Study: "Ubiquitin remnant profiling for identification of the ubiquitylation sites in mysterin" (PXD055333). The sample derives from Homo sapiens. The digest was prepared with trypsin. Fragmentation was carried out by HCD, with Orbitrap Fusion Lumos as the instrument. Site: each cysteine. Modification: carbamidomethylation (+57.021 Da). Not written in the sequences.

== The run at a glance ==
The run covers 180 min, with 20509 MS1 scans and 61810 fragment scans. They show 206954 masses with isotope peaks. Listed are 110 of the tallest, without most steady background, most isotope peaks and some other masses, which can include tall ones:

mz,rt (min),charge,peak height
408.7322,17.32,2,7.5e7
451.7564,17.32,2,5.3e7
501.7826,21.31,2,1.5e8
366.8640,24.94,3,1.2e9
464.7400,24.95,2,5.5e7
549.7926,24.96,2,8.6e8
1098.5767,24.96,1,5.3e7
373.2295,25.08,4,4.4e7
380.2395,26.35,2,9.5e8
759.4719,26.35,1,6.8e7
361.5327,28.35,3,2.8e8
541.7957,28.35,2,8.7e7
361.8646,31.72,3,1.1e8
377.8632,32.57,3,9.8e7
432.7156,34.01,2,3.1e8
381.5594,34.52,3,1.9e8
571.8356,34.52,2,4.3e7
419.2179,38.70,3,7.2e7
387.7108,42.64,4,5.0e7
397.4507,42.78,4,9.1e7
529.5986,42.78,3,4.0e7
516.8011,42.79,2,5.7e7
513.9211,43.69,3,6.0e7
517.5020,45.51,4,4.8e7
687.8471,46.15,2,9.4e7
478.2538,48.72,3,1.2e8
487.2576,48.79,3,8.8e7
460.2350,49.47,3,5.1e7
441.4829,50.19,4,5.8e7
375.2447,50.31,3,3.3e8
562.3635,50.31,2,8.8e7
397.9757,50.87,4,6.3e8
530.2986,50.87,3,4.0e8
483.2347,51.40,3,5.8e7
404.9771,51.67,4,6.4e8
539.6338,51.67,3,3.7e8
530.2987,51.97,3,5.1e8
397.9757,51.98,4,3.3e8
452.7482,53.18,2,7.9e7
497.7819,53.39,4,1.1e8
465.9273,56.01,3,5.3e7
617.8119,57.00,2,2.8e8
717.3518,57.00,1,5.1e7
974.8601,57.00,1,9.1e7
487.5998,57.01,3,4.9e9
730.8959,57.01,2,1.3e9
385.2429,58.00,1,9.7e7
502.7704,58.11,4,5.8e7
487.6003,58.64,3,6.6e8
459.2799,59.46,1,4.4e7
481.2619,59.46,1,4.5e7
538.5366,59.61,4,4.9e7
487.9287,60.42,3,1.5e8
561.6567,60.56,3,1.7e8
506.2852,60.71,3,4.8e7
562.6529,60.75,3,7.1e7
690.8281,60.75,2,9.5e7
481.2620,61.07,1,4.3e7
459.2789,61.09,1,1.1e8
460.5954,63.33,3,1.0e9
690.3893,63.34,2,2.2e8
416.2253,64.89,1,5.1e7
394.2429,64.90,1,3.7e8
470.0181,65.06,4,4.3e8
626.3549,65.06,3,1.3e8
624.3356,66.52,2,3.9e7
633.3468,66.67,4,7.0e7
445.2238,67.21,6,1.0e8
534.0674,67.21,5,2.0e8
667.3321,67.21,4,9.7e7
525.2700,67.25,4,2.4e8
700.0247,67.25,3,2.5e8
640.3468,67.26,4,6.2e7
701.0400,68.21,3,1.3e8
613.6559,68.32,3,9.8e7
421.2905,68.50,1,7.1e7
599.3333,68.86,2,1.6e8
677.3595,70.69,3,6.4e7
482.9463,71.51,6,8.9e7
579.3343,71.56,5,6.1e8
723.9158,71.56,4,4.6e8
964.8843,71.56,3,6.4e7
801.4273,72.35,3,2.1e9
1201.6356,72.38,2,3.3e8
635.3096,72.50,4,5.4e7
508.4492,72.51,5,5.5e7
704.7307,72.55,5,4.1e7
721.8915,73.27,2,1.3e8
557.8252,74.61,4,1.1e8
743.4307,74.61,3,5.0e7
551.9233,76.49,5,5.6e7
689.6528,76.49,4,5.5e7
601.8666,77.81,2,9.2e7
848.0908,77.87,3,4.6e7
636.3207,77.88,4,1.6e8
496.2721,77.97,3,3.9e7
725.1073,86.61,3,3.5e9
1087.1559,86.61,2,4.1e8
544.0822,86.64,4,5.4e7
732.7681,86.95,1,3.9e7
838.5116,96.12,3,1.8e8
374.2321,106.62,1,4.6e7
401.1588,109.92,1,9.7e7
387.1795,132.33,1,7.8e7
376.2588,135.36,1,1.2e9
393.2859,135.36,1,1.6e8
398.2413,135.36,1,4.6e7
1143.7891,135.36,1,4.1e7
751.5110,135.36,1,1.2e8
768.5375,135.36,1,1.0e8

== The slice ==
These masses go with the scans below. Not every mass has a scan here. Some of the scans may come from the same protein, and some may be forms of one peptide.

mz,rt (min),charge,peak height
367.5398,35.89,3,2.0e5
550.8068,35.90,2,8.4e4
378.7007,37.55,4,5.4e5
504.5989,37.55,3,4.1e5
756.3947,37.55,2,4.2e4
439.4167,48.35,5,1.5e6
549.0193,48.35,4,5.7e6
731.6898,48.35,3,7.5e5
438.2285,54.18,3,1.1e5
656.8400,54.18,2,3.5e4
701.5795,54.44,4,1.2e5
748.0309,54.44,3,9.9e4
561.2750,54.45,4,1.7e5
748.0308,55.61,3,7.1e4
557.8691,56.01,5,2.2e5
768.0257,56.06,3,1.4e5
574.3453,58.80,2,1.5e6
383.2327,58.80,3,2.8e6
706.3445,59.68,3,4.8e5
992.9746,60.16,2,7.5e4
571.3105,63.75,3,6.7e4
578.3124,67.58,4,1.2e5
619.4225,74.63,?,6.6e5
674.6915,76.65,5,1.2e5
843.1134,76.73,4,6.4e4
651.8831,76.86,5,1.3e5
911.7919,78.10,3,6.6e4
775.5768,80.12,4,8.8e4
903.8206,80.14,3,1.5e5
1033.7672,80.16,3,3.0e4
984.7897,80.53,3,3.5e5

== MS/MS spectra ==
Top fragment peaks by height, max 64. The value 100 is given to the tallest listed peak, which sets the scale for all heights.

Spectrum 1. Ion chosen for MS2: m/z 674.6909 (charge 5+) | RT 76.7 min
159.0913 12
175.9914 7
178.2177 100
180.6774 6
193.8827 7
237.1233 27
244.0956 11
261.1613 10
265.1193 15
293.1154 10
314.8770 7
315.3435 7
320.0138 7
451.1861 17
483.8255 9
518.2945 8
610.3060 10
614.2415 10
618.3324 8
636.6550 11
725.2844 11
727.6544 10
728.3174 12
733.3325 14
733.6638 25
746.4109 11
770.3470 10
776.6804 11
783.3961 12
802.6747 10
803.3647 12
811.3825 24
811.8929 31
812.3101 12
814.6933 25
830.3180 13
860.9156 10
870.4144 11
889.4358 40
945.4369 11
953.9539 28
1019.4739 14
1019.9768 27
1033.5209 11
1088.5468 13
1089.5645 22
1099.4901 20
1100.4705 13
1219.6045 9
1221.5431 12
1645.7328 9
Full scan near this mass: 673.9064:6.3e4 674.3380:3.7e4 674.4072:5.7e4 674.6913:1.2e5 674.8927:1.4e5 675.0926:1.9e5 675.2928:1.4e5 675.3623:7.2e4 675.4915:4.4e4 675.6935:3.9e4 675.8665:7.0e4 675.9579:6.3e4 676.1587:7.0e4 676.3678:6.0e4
Possible identities:
1. TYADYESVNECMEGVCK(+114.04)MYEEHLK(+114.04)R (probable, 90%)
What each peak is:
y7	1088.5468
y8 +M	1219.6045
y8++	610.3060
y10++ +CK(+114.04)	811.3825
y11++ +V	860.9156
y12++ +G	889.4358
y13++ +E	953.9539
y14++ +M	1019.4739
y15++ +C	1099.4901
y15+++	733.3325
b2 +TY	265.1193
b4 +AD	451.1861
b5 +Y	614.2415
b7 +ES	830.3180
y13-NH3++	945.4369
b6-H2O	725.2844
b7-H2O	812.3101
a2	237.1233
y15+++ 13C	733.6638
y14++ 13C	1019.9768

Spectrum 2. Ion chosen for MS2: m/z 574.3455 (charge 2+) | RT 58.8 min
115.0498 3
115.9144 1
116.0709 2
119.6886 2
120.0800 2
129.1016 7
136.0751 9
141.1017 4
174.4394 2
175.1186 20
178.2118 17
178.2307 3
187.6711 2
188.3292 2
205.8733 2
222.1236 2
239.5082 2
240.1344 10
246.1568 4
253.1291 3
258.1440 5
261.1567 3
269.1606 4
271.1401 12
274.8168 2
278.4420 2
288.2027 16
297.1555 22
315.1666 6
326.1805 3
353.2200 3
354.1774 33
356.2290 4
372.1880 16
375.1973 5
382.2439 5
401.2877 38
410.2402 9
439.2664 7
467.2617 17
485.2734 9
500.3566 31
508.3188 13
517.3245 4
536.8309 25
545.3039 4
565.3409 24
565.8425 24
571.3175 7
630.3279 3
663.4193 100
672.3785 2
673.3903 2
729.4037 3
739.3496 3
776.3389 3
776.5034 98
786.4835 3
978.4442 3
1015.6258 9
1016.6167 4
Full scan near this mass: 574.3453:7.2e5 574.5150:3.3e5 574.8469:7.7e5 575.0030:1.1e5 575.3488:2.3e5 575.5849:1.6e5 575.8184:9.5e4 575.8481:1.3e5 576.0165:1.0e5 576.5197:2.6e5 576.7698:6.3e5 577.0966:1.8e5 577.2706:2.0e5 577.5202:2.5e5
Possible identities:
1. EK(+114.04)IYVLLR (confident, 99%)
What each peak is:
y1 +R	175.1186
y2 +L	288.2027
y3 +L	401.2877
y4 +V	500.3566
y5 +Y	663.4193
y6 +I	776.5034
b2 +EK(+114.04)	372.1880
b3 +I	485.2734
b2-H2O	354.1774
b3-H2O	467.2617
b4-H2O	630.3279
precursor-H2O++	565.3409
internal K(+114.04)I	356.2290
imm(Y)	136.0751
precursor-H2O++ 13C	565.8425

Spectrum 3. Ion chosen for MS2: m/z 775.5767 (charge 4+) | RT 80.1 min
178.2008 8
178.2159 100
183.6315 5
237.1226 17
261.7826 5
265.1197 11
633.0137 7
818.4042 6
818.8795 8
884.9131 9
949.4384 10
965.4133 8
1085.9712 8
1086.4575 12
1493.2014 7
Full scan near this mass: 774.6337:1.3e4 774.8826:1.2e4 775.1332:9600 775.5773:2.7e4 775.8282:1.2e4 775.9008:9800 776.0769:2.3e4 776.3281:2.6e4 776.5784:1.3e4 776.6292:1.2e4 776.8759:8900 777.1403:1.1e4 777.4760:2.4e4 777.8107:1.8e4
Relative to scan 1, this peptide measures about 270.14 Da lighter. Recurring here: scan 1's b2. Shifted by that mass, divided by the ion's charge: that scan's y7 to 818.4042 (y6 here), y13++ to 818.8795 (y12++ here).
Possible identities:
1. TYADYESVNECMEGVCK(+114.04)MYEEHLK (possible, 60%)
2. anything else (possible, 40%)
What each peak is:
y6	818.4042
y7 +M	949.4384
y12++	818.8795
y16++	1085.9712
b2 +TY	265.1197
a2	237.1226

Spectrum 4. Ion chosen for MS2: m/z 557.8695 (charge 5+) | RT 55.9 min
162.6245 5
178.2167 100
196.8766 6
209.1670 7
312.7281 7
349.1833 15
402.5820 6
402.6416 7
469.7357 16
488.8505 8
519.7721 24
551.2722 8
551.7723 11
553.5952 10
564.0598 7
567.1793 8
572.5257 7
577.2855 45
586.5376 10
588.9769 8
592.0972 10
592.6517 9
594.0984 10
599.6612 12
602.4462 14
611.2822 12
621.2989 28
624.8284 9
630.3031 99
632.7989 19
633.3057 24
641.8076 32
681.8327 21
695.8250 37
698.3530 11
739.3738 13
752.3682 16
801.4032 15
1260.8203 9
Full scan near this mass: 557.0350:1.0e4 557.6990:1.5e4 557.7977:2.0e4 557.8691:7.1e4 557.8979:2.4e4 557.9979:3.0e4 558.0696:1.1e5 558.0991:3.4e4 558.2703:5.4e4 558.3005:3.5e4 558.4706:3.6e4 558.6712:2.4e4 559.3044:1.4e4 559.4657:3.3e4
Possible identities:
1. RGQTCVVHYTGMLEDGK(+114.04)KFDSSR (probable, 95%)
What each peak is:
y3 +SSR	349.1833
y5 +FD	611.2822
y6 +K	739.3738
y8++ +GK(+114.04)	519.7721
y9++ +D	577.2855
y10++ +E	641.8076
y11++ +L	698.3530
b7	801.4032
b8++ +H	469.7357
b9++ +Y	551.2722
b11++ +TG	630.3031
b12++ +M	695.8250
b13++ +L	752.3682
y10-H2O++	632.7989
b11-H2O++	621.2989
y10-H2O++ 13C	633.3057

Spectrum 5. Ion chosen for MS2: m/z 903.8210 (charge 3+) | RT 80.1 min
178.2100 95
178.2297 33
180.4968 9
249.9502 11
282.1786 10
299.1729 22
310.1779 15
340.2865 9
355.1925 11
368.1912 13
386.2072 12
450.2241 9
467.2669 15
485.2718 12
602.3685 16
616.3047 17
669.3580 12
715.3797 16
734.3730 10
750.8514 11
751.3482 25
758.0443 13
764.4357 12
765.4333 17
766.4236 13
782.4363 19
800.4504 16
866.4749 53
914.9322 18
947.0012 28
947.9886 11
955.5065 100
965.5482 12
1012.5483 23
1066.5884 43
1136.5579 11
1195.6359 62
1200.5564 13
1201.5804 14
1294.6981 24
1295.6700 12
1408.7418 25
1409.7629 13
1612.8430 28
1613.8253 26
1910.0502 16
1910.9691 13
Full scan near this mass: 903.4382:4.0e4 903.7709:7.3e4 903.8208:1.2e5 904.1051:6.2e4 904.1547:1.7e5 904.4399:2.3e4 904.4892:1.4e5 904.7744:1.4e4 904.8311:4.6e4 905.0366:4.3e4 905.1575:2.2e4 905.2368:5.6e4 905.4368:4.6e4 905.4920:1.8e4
Possible identities:
1. LGQSVTTIPTVGFNVETVTYK(+114.04)NVK (confident, 99%)
What each peak is:
y4	602.3685
y5 +Y	765.4333
y6 +T	866.4749
y7 +V	965.5482
y8 +T	1066.5884
y9 +E	1195.6359
y10 +V	1294.6981
y11 +N	1408.7418
y13 +GF	1612.8430
y16++ +PTV	955.5065
b3 +LGQ	299.1729
b4 +S	386.2072
b5 +V	485.2718
b8 +TTI	800.4504
y16-NH3++	947.0012
b4-H2O	368.1912
b5-H2O	467.2669
b7-H2O	669.3580
b8-H2O	782.4363

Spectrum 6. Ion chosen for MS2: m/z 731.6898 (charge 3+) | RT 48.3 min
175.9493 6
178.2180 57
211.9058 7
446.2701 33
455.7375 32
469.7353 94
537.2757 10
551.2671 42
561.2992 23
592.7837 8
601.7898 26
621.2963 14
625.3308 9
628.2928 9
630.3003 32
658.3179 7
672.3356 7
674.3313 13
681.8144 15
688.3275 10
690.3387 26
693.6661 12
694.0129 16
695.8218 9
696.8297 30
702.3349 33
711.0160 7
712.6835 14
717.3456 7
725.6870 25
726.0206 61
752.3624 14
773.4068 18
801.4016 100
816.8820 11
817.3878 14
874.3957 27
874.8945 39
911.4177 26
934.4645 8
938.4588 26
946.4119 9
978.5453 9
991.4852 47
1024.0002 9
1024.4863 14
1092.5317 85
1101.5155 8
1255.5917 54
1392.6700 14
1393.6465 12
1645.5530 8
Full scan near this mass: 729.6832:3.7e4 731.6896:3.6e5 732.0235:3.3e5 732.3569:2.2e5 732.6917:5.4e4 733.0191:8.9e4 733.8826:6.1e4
Against scan 4, the neutral mass is about 592.26 Da lighter. The peaks in common include scan 4's b7, b8++, b9++, b11++, b12++ and b13++.
Possible identities:
1. RGQTCVVHYTGMLEDGK(+114.04)K (probable, 85%)
2. RGQTCVVHYTGMLEDGKK(+114.04) (unlikely, 10%)
What each peak is, assuming the first:
y3 +GK(+114.04)K	446.2701
y4 +D	561.2992
y5 +E	690.3387
y7 +ML	934.4645
y8 +G	991.4852
y9 +T	1092.5317
y10 +Y	1255.5917
y11++ +H	696.8297
b6	702.3349
b7 +V	801.4016
b8 +H	938.4588
b8++	469.7353
b9 +Y	1101.5155
b9++	551.2671
b10++ +T	601.7898
b11++ +G	630.3003
b12++ +M	695.8218
b13++ +L	752.3624
b14++ +E	816.8820
b15++ +D	874.3957
y5-H2O	672.3356
b10-H2O++	592.7837
b11-H2O++	621.2963
a7	773.4068
precursor-H2O+++	725.6870
precursor-NH3+++	726.0206
b14++ 13C	817.3878
b15++ 13C	874.8945

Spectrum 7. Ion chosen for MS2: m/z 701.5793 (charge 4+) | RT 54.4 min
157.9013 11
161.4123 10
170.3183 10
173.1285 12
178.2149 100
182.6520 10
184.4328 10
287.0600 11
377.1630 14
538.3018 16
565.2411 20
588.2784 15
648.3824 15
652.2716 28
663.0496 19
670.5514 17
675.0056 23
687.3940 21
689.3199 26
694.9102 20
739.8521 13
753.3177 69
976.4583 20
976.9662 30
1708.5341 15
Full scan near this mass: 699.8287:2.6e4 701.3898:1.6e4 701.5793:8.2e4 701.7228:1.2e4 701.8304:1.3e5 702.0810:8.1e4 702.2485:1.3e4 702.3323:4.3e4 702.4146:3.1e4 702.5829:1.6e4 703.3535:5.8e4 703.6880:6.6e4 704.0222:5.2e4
Possible identities:
1. SLSHLPLHSSK(+114.04)EDAYDGVTSENM(+15.99)R (possible, 60%)
2. anything else (possible, 40%)
What each peak is:
y4	565.2411
y5 +S	652.2716
y6 +T	753.3177
y6++	377.1630
b5	538.3018
b17++	976.4583
y6-CH4SO	689.3199
a2	173.1285
b17++ 13C	976.9662

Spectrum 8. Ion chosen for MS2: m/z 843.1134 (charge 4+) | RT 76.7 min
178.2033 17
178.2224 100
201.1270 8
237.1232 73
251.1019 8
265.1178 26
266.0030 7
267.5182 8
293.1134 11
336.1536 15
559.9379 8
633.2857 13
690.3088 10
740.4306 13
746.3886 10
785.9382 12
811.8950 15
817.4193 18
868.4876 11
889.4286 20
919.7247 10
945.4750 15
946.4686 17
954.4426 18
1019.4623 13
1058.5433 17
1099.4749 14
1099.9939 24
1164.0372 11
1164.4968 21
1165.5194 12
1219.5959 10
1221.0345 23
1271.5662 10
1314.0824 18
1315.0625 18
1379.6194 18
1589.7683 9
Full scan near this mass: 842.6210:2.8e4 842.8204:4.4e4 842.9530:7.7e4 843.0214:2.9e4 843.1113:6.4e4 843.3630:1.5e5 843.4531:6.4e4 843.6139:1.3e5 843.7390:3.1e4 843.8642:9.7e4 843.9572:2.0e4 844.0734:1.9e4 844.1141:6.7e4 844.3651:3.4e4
Possible identities:
1. TYADYESVNECMEGVCK(+114.04)MYEEHLK(+114.04)R (unlikely, 35%)
2. anything else (likely, 65%)
What each peak is:
y8	1219.5959
y12++	889.4286
y14++ +ME	1019.4623
y15++ +C	1099.4749
y17++ +NE	1221.0345
y19++ +SV	1314.0824
b2 +TY	265.1178
b3 +A	336.1536
a2	237.1232
internal VCK(+114.04)M	633.2857

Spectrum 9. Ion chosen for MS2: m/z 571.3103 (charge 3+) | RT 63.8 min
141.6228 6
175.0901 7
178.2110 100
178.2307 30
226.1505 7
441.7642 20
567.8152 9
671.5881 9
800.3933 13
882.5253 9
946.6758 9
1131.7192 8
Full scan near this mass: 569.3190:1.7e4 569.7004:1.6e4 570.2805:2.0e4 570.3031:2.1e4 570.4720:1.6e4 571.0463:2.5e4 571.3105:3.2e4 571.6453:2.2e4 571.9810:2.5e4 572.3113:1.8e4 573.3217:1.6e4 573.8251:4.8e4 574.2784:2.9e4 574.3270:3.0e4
Possible identities:
1. K(+114.04)PFTPVKYFSIDR (possible, 45%)
2. KPFTPVK(+114.04)YFSIDR (unlikely, 15%)
3. anything else (possible, 40%)
What each peak is, assuming the first:
y6	800.3933

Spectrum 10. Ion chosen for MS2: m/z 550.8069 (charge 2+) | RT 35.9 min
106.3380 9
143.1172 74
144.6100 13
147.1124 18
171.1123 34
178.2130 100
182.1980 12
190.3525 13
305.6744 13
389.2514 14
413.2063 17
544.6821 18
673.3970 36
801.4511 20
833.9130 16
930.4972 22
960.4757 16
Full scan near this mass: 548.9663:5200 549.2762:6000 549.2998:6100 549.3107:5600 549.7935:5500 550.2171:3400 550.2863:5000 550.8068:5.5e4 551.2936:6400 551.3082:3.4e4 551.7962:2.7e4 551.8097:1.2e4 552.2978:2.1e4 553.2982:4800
Possible identities:
1. GLEQGNLK(+114.04)K (confident, 98%)
What each peak is:
y1 +K	147.1124
y2 +K(+114.04)	389.2514
y5 +GNL	673.3970
y6 +Q	801.4511
y7 +E	930.4972
b2 +GL	171.1123
a2	143.1172

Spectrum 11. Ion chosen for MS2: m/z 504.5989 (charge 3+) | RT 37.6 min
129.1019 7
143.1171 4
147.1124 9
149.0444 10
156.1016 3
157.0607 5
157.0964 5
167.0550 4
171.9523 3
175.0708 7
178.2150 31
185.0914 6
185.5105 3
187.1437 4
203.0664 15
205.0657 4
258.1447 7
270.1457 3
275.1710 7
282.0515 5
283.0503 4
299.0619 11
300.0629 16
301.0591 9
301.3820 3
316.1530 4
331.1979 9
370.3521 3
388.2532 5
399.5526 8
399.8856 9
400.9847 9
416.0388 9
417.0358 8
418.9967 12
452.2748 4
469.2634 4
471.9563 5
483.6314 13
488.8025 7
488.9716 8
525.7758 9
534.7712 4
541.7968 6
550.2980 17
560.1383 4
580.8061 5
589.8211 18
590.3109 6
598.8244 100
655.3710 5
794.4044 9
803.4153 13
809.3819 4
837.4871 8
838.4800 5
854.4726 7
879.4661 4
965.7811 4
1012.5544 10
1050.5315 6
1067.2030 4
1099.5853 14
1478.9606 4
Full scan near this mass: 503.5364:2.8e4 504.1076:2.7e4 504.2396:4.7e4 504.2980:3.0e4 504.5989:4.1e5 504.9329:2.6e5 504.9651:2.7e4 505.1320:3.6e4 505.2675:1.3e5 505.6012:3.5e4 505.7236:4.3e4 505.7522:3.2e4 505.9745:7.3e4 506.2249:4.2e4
Possible identities:
1. SDIPSGTSK(+114.04)HLQK (confident, 99%)
What each peak is:
y1 +K	147.1124
y2 +Q	275.1710
y3 +L	388.2532
y6 +SK(+114.04)H	854.4726
y8 +GT	1012.5544
y9 +S	1099.5853
y9++	550.2980
y10++ +P	598.8244
y10+++	399.5526
y11++ +I	655.3710
b2 +SD	203.0664
b3 +I	316.1530
y1-H2O	129.1019
y2-NH3	258.1447
y7-H2O++	469.2634
y10-H2O++	589.8211
y10-NH3++	590.3109
a2	175.0708
internal PS-CO	157.0964
internal PS	185.0914
y10+++ 13C	399.8856

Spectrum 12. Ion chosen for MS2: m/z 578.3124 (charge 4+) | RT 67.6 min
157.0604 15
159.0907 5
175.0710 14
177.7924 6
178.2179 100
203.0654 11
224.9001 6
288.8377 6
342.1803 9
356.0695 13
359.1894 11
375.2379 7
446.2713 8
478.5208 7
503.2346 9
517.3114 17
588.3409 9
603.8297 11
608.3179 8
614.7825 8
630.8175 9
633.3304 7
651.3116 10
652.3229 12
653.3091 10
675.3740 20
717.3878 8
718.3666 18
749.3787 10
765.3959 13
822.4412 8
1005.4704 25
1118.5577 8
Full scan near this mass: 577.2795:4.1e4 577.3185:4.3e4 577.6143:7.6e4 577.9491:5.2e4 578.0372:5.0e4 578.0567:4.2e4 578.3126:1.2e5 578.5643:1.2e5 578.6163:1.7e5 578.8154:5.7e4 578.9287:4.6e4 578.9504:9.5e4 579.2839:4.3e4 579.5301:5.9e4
Possible identities:
1. QVLHGEALAGQAK(+114.04)AFSAAASLR (probable, 90%)
What each peak is:
y3 +SLR	375.2379
y4 +A	446.2713
y5 +A	517.3114
y6 +A	588.3409
y7 +S	675.3740
y8 +F	822.4412
y11++ +AK(+114.04)A	603.8297
b7-H2O++	359.1894

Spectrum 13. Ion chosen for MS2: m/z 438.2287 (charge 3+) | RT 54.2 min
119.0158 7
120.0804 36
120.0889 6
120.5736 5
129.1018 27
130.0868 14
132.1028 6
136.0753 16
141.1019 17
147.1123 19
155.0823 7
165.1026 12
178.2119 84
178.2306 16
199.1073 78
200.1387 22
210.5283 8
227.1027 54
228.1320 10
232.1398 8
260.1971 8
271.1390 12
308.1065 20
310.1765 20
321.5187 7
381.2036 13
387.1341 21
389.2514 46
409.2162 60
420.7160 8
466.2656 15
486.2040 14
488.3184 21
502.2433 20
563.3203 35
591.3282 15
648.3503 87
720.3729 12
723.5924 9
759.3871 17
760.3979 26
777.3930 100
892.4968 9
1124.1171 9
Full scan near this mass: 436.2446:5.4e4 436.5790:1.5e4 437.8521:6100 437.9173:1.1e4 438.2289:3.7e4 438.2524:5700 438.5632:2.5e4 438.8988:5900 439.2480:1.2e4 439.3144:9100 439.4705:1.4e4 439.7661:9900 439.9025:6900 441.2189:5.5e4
Possible identities:
1. FCLSK(+114.04)PGVYK (confident, 99%)
What each peak is:
y1 +K	147.1123
y2 +Y	310.1765
y4 +GV	466.2656
y5 +P	563.3203
y7 +SK(+114.04)	892.4968
b2 +FC	308.1065
y1-H2O	129.1018
y1-NH3	130.0868
imm(F)	120.0804
imm(Y)	136.0753

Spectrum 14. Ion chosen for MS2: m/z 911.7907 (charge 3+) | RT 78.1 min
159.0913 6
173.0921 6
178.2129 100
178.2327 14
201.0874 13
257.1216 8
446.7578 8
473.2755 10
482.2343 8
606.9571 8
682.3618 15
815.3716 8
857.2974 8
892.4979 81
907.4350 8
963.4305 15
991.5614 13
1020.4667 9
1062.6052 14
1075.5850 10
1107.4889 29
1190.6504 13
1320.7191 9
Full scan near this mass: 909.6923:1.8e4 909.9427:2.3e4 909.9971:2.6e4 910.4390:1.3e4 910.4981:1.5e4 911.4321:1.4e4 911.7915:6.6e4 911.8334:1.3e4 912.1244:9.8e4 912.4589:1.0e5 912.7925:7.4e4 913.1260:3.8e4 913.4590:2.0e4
Possible identities:
1. EAIWEEK(+114.04)QGTQEGAAVPIYVICK (probable, 90%)
What each peak is:
y5	682.3618
y7 +PI	892.4979
y7++	446.7578
y8 +V	991.5614
y9 +A	1062.6052
y11 +GA	1190.6504
b2 +EA	201.0874
b4-H2O	482.2343
a2	173.0921
internal VPIY	473.2755
imm(W)	159.0913

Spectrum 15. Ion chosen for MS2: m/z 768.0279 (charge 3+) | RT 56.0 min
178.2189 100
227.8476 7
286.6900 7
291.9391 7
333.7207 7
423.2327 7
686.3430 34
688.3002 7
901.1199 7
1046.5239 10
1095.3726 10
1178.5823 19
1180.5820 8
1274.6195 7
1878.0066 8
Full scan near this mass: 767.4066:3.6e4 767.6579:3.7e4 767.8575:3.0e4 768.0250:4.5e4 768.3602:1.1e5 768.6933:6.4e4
Possible identities:
1. ENMAK(+114.04)ENPPMNSPCQITVK (probable, 90%)
What each peak is:
y7++	423.2327
y9 +NS	1046.5239
y11 +PM	1274.6195
y12++ +P	686.3430
b5	688.3002

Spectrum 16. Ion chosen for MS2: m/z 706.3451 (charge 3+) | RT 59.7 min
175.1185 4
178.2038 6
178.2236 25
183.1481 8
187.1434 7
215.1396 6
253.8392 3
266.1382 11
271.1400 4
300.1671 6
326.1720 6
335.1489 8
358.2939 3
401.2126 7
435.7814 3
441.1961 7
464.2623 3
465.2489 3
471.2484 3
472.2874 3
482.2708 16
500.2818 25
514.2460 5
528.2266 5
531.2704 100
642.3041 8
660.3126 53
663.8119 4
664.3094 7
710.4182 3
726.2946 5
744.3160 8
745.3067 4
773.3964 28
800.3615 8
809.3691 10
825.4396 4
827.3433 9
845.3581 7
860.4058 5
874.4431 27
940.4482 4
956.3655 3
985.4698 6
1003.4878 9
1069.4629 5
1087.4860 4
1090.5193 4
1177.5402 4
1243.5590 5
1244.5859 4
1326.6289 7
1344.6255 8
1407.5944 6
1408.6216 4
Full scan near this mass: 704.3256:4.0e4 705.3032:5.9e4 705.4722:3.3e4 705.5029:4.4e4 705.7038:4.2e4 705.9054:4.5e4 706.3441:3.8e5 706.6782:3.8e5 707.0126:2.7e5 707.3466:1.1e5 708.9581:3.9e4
Possible identities:
1. GK(+114.04)TVPIDDSSETLEPVCR (confident, 99%)
What each peak is:
y1 +R	175.1185
y2 +C	335.1489
y4 +PV	531.2704
y4++	266.1382
y5 +E	660.3126
y6 +L	773.3964
y7 +T	874.4431
y8 +E	1003.4878
y9 +S	1090.5193
y10 +S	1177.5402
y12 +DD	1407.5944
y14++ +PI	809.3691
b2 +GK(+114.04)	300.1671
b3 +T	401.2126
b4 +V	500.2818
b6 +PI	710.4182
b7 +D	825.4396
b12	1344.6255
y4-NH3	514.2460
y5-H2O	642.3041
y8-H2O	985.4698
y14-H2O++	800.3615
b4-H2O	482.2708
b12-H2O++	663.8119
b12-NH3++	664.3094
a4	472.2874
internal TL-CO	187.1434
internal TL	215.1396
internal PID	326.1720
internal PIDD	441.1961
internal PIDDS	528.2266

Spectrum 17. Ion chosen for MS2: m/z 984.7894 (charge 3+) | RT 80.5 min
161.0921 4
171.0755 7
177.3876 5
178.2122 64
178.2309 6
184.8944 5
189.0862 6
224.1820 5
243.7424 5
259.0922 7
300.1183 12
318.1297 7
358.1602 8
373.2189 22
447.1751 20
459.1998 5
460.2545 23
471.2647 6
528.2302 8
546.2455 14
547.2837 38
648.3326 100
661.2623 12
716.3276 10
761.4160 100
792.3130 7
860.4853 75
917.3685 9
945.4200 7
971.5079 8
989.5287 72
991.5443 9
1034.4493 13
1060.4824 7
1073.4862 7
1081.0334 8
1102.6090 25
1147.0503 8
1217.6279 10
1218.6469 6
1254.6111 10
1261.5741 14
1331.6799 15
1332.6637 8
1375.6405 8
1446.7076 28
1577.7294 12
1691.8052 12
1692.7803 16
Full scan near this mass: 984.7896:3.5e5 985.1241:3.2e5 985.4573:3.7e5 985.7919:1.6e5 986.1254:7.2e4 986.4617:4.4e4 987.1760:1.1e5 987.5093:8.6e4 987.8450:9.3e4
Possible identities:
1. STEEVDMK(+114.04)NINMDNDLEVLTSSPTR (confident, 99%)
What each peak is:
y3 +PTR	373.2189
y4 +S	460.2545
y5 +S	547.2837
y6 +T	648.3326
y7 +L	761.4160
y8 +V	860.4853
y9 +E	989.5287
y10 +L	1102.6090
y11 +D	1217.6279
y12 +N	1331.6799
y13 +D	1446.7076
y14 +M	1577.7294
y15 +N	1691.8052
y18++ +K(+114.04)NI	1081.0334
b2 +ST	189.0862
b3 +E	318.1297
b4 +E	447.1751
b5 +V	546.2455
b6 +D	661.2623
b7 +M	792.3130
b8 +K(+114.04)	1034.4493
b10 +NI	1261.5741
y9-H2O	971.5079
b2-H2O	171.0755
b3-H2O	300.1183
b5-H2O	528.2302
b15-NH3++	917.3685
a2	161.0921
internal EE	259.0922
internal EEV	358.1602

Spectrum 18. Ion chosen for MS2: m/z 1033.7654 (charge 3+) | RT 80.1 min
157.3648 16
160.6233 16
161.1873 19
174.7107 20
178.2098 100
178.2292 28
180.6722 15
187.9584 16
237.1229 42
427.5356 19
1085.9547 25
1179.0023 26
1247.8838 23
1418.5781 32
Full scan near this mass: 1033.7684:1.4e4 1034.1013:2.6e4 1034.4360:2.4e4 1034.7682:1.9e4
Possible identities:
1. TYADYESVNECMEGVCK(+114.04)MYEEHLK (possible, 45%)
2. TYADYESVNECMEGVCKMYEEHLK(+114.04) (unlikely, 15%)
3. anything else (possible, 40%)
What each peak is, assuming the first:
y16++	1085.9547
y18++ +SV	1179.0023
a2	237.1229

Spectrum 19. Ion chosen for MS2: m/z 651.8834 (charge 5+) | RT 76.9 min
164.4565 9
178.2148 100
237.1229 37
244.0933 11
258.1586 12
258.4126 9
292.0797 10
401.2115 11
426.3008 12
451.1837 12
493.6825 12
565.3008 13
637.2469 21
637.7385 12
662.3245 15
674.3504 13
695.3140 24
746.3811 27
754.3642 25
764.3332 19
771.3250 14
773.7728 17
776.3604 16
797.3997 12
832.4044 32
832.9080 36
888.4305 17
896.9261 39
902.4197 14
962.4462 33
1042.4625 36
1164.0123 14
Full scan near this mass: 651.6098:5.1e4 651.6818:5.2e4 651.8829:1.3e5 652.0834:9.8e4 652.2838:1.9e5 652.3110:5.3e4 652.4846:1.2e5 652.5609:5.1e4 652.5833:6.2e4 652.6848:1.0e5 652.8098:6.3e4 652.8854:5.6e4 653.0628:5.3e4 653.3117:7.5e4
Against scan 1, the neutral mass is about 114.04 Da lighter. Shared peaks include that scan's b4. Shifted by that mass, divided by the ion's charge: scan 1's y10++ to 754.3642, y12++ to 832.4044, y13++ to 896.9261, y14++ to 962.4462, y15++ to 1042.4625.
Possible identities:
1. TYADYESVNECMEGVCK(+114.04)MYEEHLKR (possible, 55%)
2. TYADYESVNECMEGVCKMYEEHLK(+114.04)R (unlikely, 35%)
What each peak is, assuming the first:
y9++	674.3504
y10++ +C	754.3642
y12++ +GV	832.4044
y13++ +E	896.9261
y14++ +M	962.4462
y15++ +C	1042.4625
y15+++	695.3140
y17++ +NE	1164.0123
b4	451.1837
y13-NH3++	888.4305
a2	237.1229
internal NE	244.0933
internal CM	292.0797
y12++ 13C	832.9080

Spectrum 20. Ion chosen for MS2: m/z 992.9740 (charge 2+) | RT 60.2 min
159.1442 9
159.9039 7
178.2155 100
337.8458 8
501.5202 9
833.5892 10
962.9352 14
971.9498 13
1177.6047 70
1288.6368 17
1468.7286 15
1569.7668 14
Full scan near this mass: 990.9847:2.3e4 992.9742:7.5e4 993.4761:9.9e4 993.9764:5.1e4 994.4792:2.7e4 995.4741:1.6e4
Possible identities:
1. ADTQTYQPYNK(+114.04)DWIK (possible, 55%)
2. anything else (possible, 45%)
What each peak is:
y8	1177.6047
y10 +YQ	1468.7286
y11 +T	1569.7668
y9-NH3	1288.6368

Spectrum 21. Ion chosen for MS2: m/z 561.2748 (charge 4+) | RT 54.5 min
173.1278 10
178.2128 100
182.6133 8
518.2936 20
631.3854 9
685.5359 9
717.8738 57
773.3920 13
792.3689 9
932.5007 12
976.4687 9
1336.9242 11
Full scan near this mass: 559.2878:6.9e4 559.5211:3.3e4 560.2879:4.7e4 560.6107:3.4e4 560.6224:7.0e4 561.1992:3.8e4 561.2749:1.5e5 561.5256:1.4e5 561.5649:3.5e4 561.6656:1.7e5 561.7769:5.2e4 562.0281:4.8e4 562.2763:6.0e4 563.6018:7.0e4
Possible identities:
1. ADTQTYQPYNKDWIK(+114.04)EK (probable, 85%)
2. anything else (unlikely, 15%)
What each peak is:
y3 +K(+114.04)EK	518.2936
y4 +I	631.3854
y6 +DW	932.5007
y10++	717.8738
y11-NH3++	773.3920

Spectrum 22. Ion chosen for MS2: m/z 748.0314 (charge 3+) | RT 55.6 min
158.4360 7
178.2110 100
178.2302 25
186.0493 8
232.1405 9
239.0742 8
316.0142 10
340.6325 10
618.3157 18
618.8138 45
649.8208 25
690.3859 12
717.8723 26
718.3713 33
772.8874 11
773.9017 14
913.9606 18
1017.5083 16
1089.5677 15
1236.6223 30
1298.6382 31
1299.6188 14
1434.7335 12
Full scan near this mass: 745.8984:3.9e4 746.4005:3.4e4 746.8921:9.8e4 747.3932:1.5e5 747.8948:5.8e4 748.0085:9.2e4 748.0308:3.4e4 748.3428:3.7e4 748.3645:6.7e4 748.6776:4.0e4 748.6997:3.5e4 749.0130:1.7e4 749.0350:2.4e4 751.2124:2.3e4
Possible identities:
1. ADTQTYQPYNKDWIK(+114.04)EK (unlikely, 30%)
2. ADTQTYQPYNK(+114.04)DWIKEK (unlikely, 20%)
3. ADTQTYQPYNKDWIKEK(+114.04) (unlikely, 5%)
4. anything else (possible, 45%)
What each peak is, assuming the first:
y10	1434.7335
y10++	717.8723
y13++ +TYQ	913.9606
y11-H2O++	772.8874
y10++ 13C	718.3713

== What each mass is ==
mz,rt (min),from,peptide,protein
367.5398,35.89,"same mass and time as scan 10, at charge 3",GLEQGNLK(+114.04)K,USP16
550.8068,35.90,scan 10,GLEQGNLK(+114.04)K,USP16
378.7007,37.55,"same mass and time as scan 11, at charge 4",SDIPSGTSK(+114.04)HLQK,USP16
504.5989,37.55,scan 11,SDIPSGTSK(+114.04)HLQK,USP16
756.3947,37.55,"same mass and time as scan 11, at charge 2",SDIPSGTSK(+114.04)HLQK,USP16
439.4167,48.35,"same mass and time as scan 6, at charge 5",RGQTCVVHYTGMLEDGK(+114.04)K (site uncertain),FKBP1A
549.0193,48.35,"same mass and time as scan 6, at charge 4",RGQTCVVHYTGMLEDGK(+114.04)K (site uncertain),FKBP1A
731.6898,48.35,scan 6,RGQTCVVHYTGMLEDGK(+114.04)K (site uncertain),FKBP1A
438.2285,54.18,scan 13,FCLSK(+114.04)PGVYK,NOMO2 (or a close relative)
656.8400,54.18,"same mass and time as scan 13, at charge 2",FCLSK(+114.04)PGVYK,NOMO2 (or a close relative)
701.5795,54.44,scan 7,SLSHLPLHSSK(+114.04)EDAYDGVTSENM(+15.99)R (uncertain),"TMEM106B, if the peptide is right"
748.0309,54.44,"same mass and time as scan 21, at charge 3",ADTQTYQPYNKDWIK(+114.04)EK,ERH
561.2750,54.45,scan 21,ADTQTYQPYNKDWIK(+114.04)EK,ERH
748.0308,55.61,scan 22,ADTQTYQPYNKDWIK(+114.04)EK (only a guess),"ERH, if the peptide is right"
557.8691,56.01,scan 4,RGQTCVVHYTGMLEDGK(+114.04)KFDSSR,FKBP1A
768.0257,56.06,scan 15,ENMAK(+114.04)ENPPMNSPCQITVK,USP16
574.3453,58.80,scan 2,EK(+114.04)IYVLLR,ERH
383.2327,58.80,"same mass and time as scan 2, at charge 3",EK(+114.04)IYVLLR,ERH
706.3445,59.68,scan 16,GK(+114.04)TVPIDDSSETLEPVCR,USP16
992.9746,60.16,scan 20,ADTQTYQPYNK(+114.04)DWIK (uncertain),"ERH, if the peptide is right"
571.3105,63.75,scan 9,K(+114.04)PFTPVKYFSIDR (only a guess),"FARSA, if the peptide is right"
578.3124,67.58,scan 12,QVLHGEALAGQAK(+114.04)AFSAAASLR,MOCS3
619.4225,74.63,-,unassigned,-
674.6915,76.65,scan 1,TYADYESVNECMEGVCK(+114.04)MYEEHLK(+114.04)R,ERH
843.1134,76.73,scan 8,TYADYESVNECMEGVCK(+114.04)MYEEHLK(+114.04)R (only a guess),"ERH, if the peptide is right"
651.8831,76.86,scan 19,TYADYESVNECMEGVCK(+114.04)MYEEHLKR (site uncertain),ERH
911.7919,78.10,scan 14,EAIWEEK(+114.04)QGTQEGAAVPIYVICK,MOCS3
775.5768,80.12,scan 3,TYADYESVNECMEGVCK(+114.04)MYEEHLK (uncertain),"ERH, if the peptide is right"
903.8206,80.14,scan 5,LGQSVTTIPTVGFNVETVTYK(+114.04)NVK,ARF6
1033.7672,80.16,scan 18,TYADYESVNECMEGVCK(+114.04)MYEEHLK (only a guess),"ERH, if the peptide is right"
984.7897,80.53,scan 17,STEEVDMK(+114.04)NINMDNDLEVLTSSPTR,USP16

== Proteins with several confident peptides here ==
- Scans 1, 2, 19 and 21: 3 peptides of Enhancer of rudimentary homolog (ERH, P84090). These scans cover residues 18-42 and 74-96 of its 104 residues. Scans 3, 8, 18, 20 and 22 may belong here too.
- Scans 4 and 6: 2 peptides of Peptidyl-prolyl cis-trans isomerase FKBP1A (FKBP1A, P62942). These scans cover residues 19-41 of its 108 residues.
- Scans 10, 11, 15, 16 and 17: 5 peptides of Ubiquitin carboxyl-terminal hydrolase 16 (USP16, Q9Y5T5). These scans cover residues 8-25, 30-38, 178-196, 429-441 and 531-555 of its 823 residues.
- Scans 12 and 14: 2 peptides of Adenylyltransferase and sulfurtransferase MOCS3 (MOCS3, O95396). These scans cover residues 125-146 and 391-413 of its 460 residues.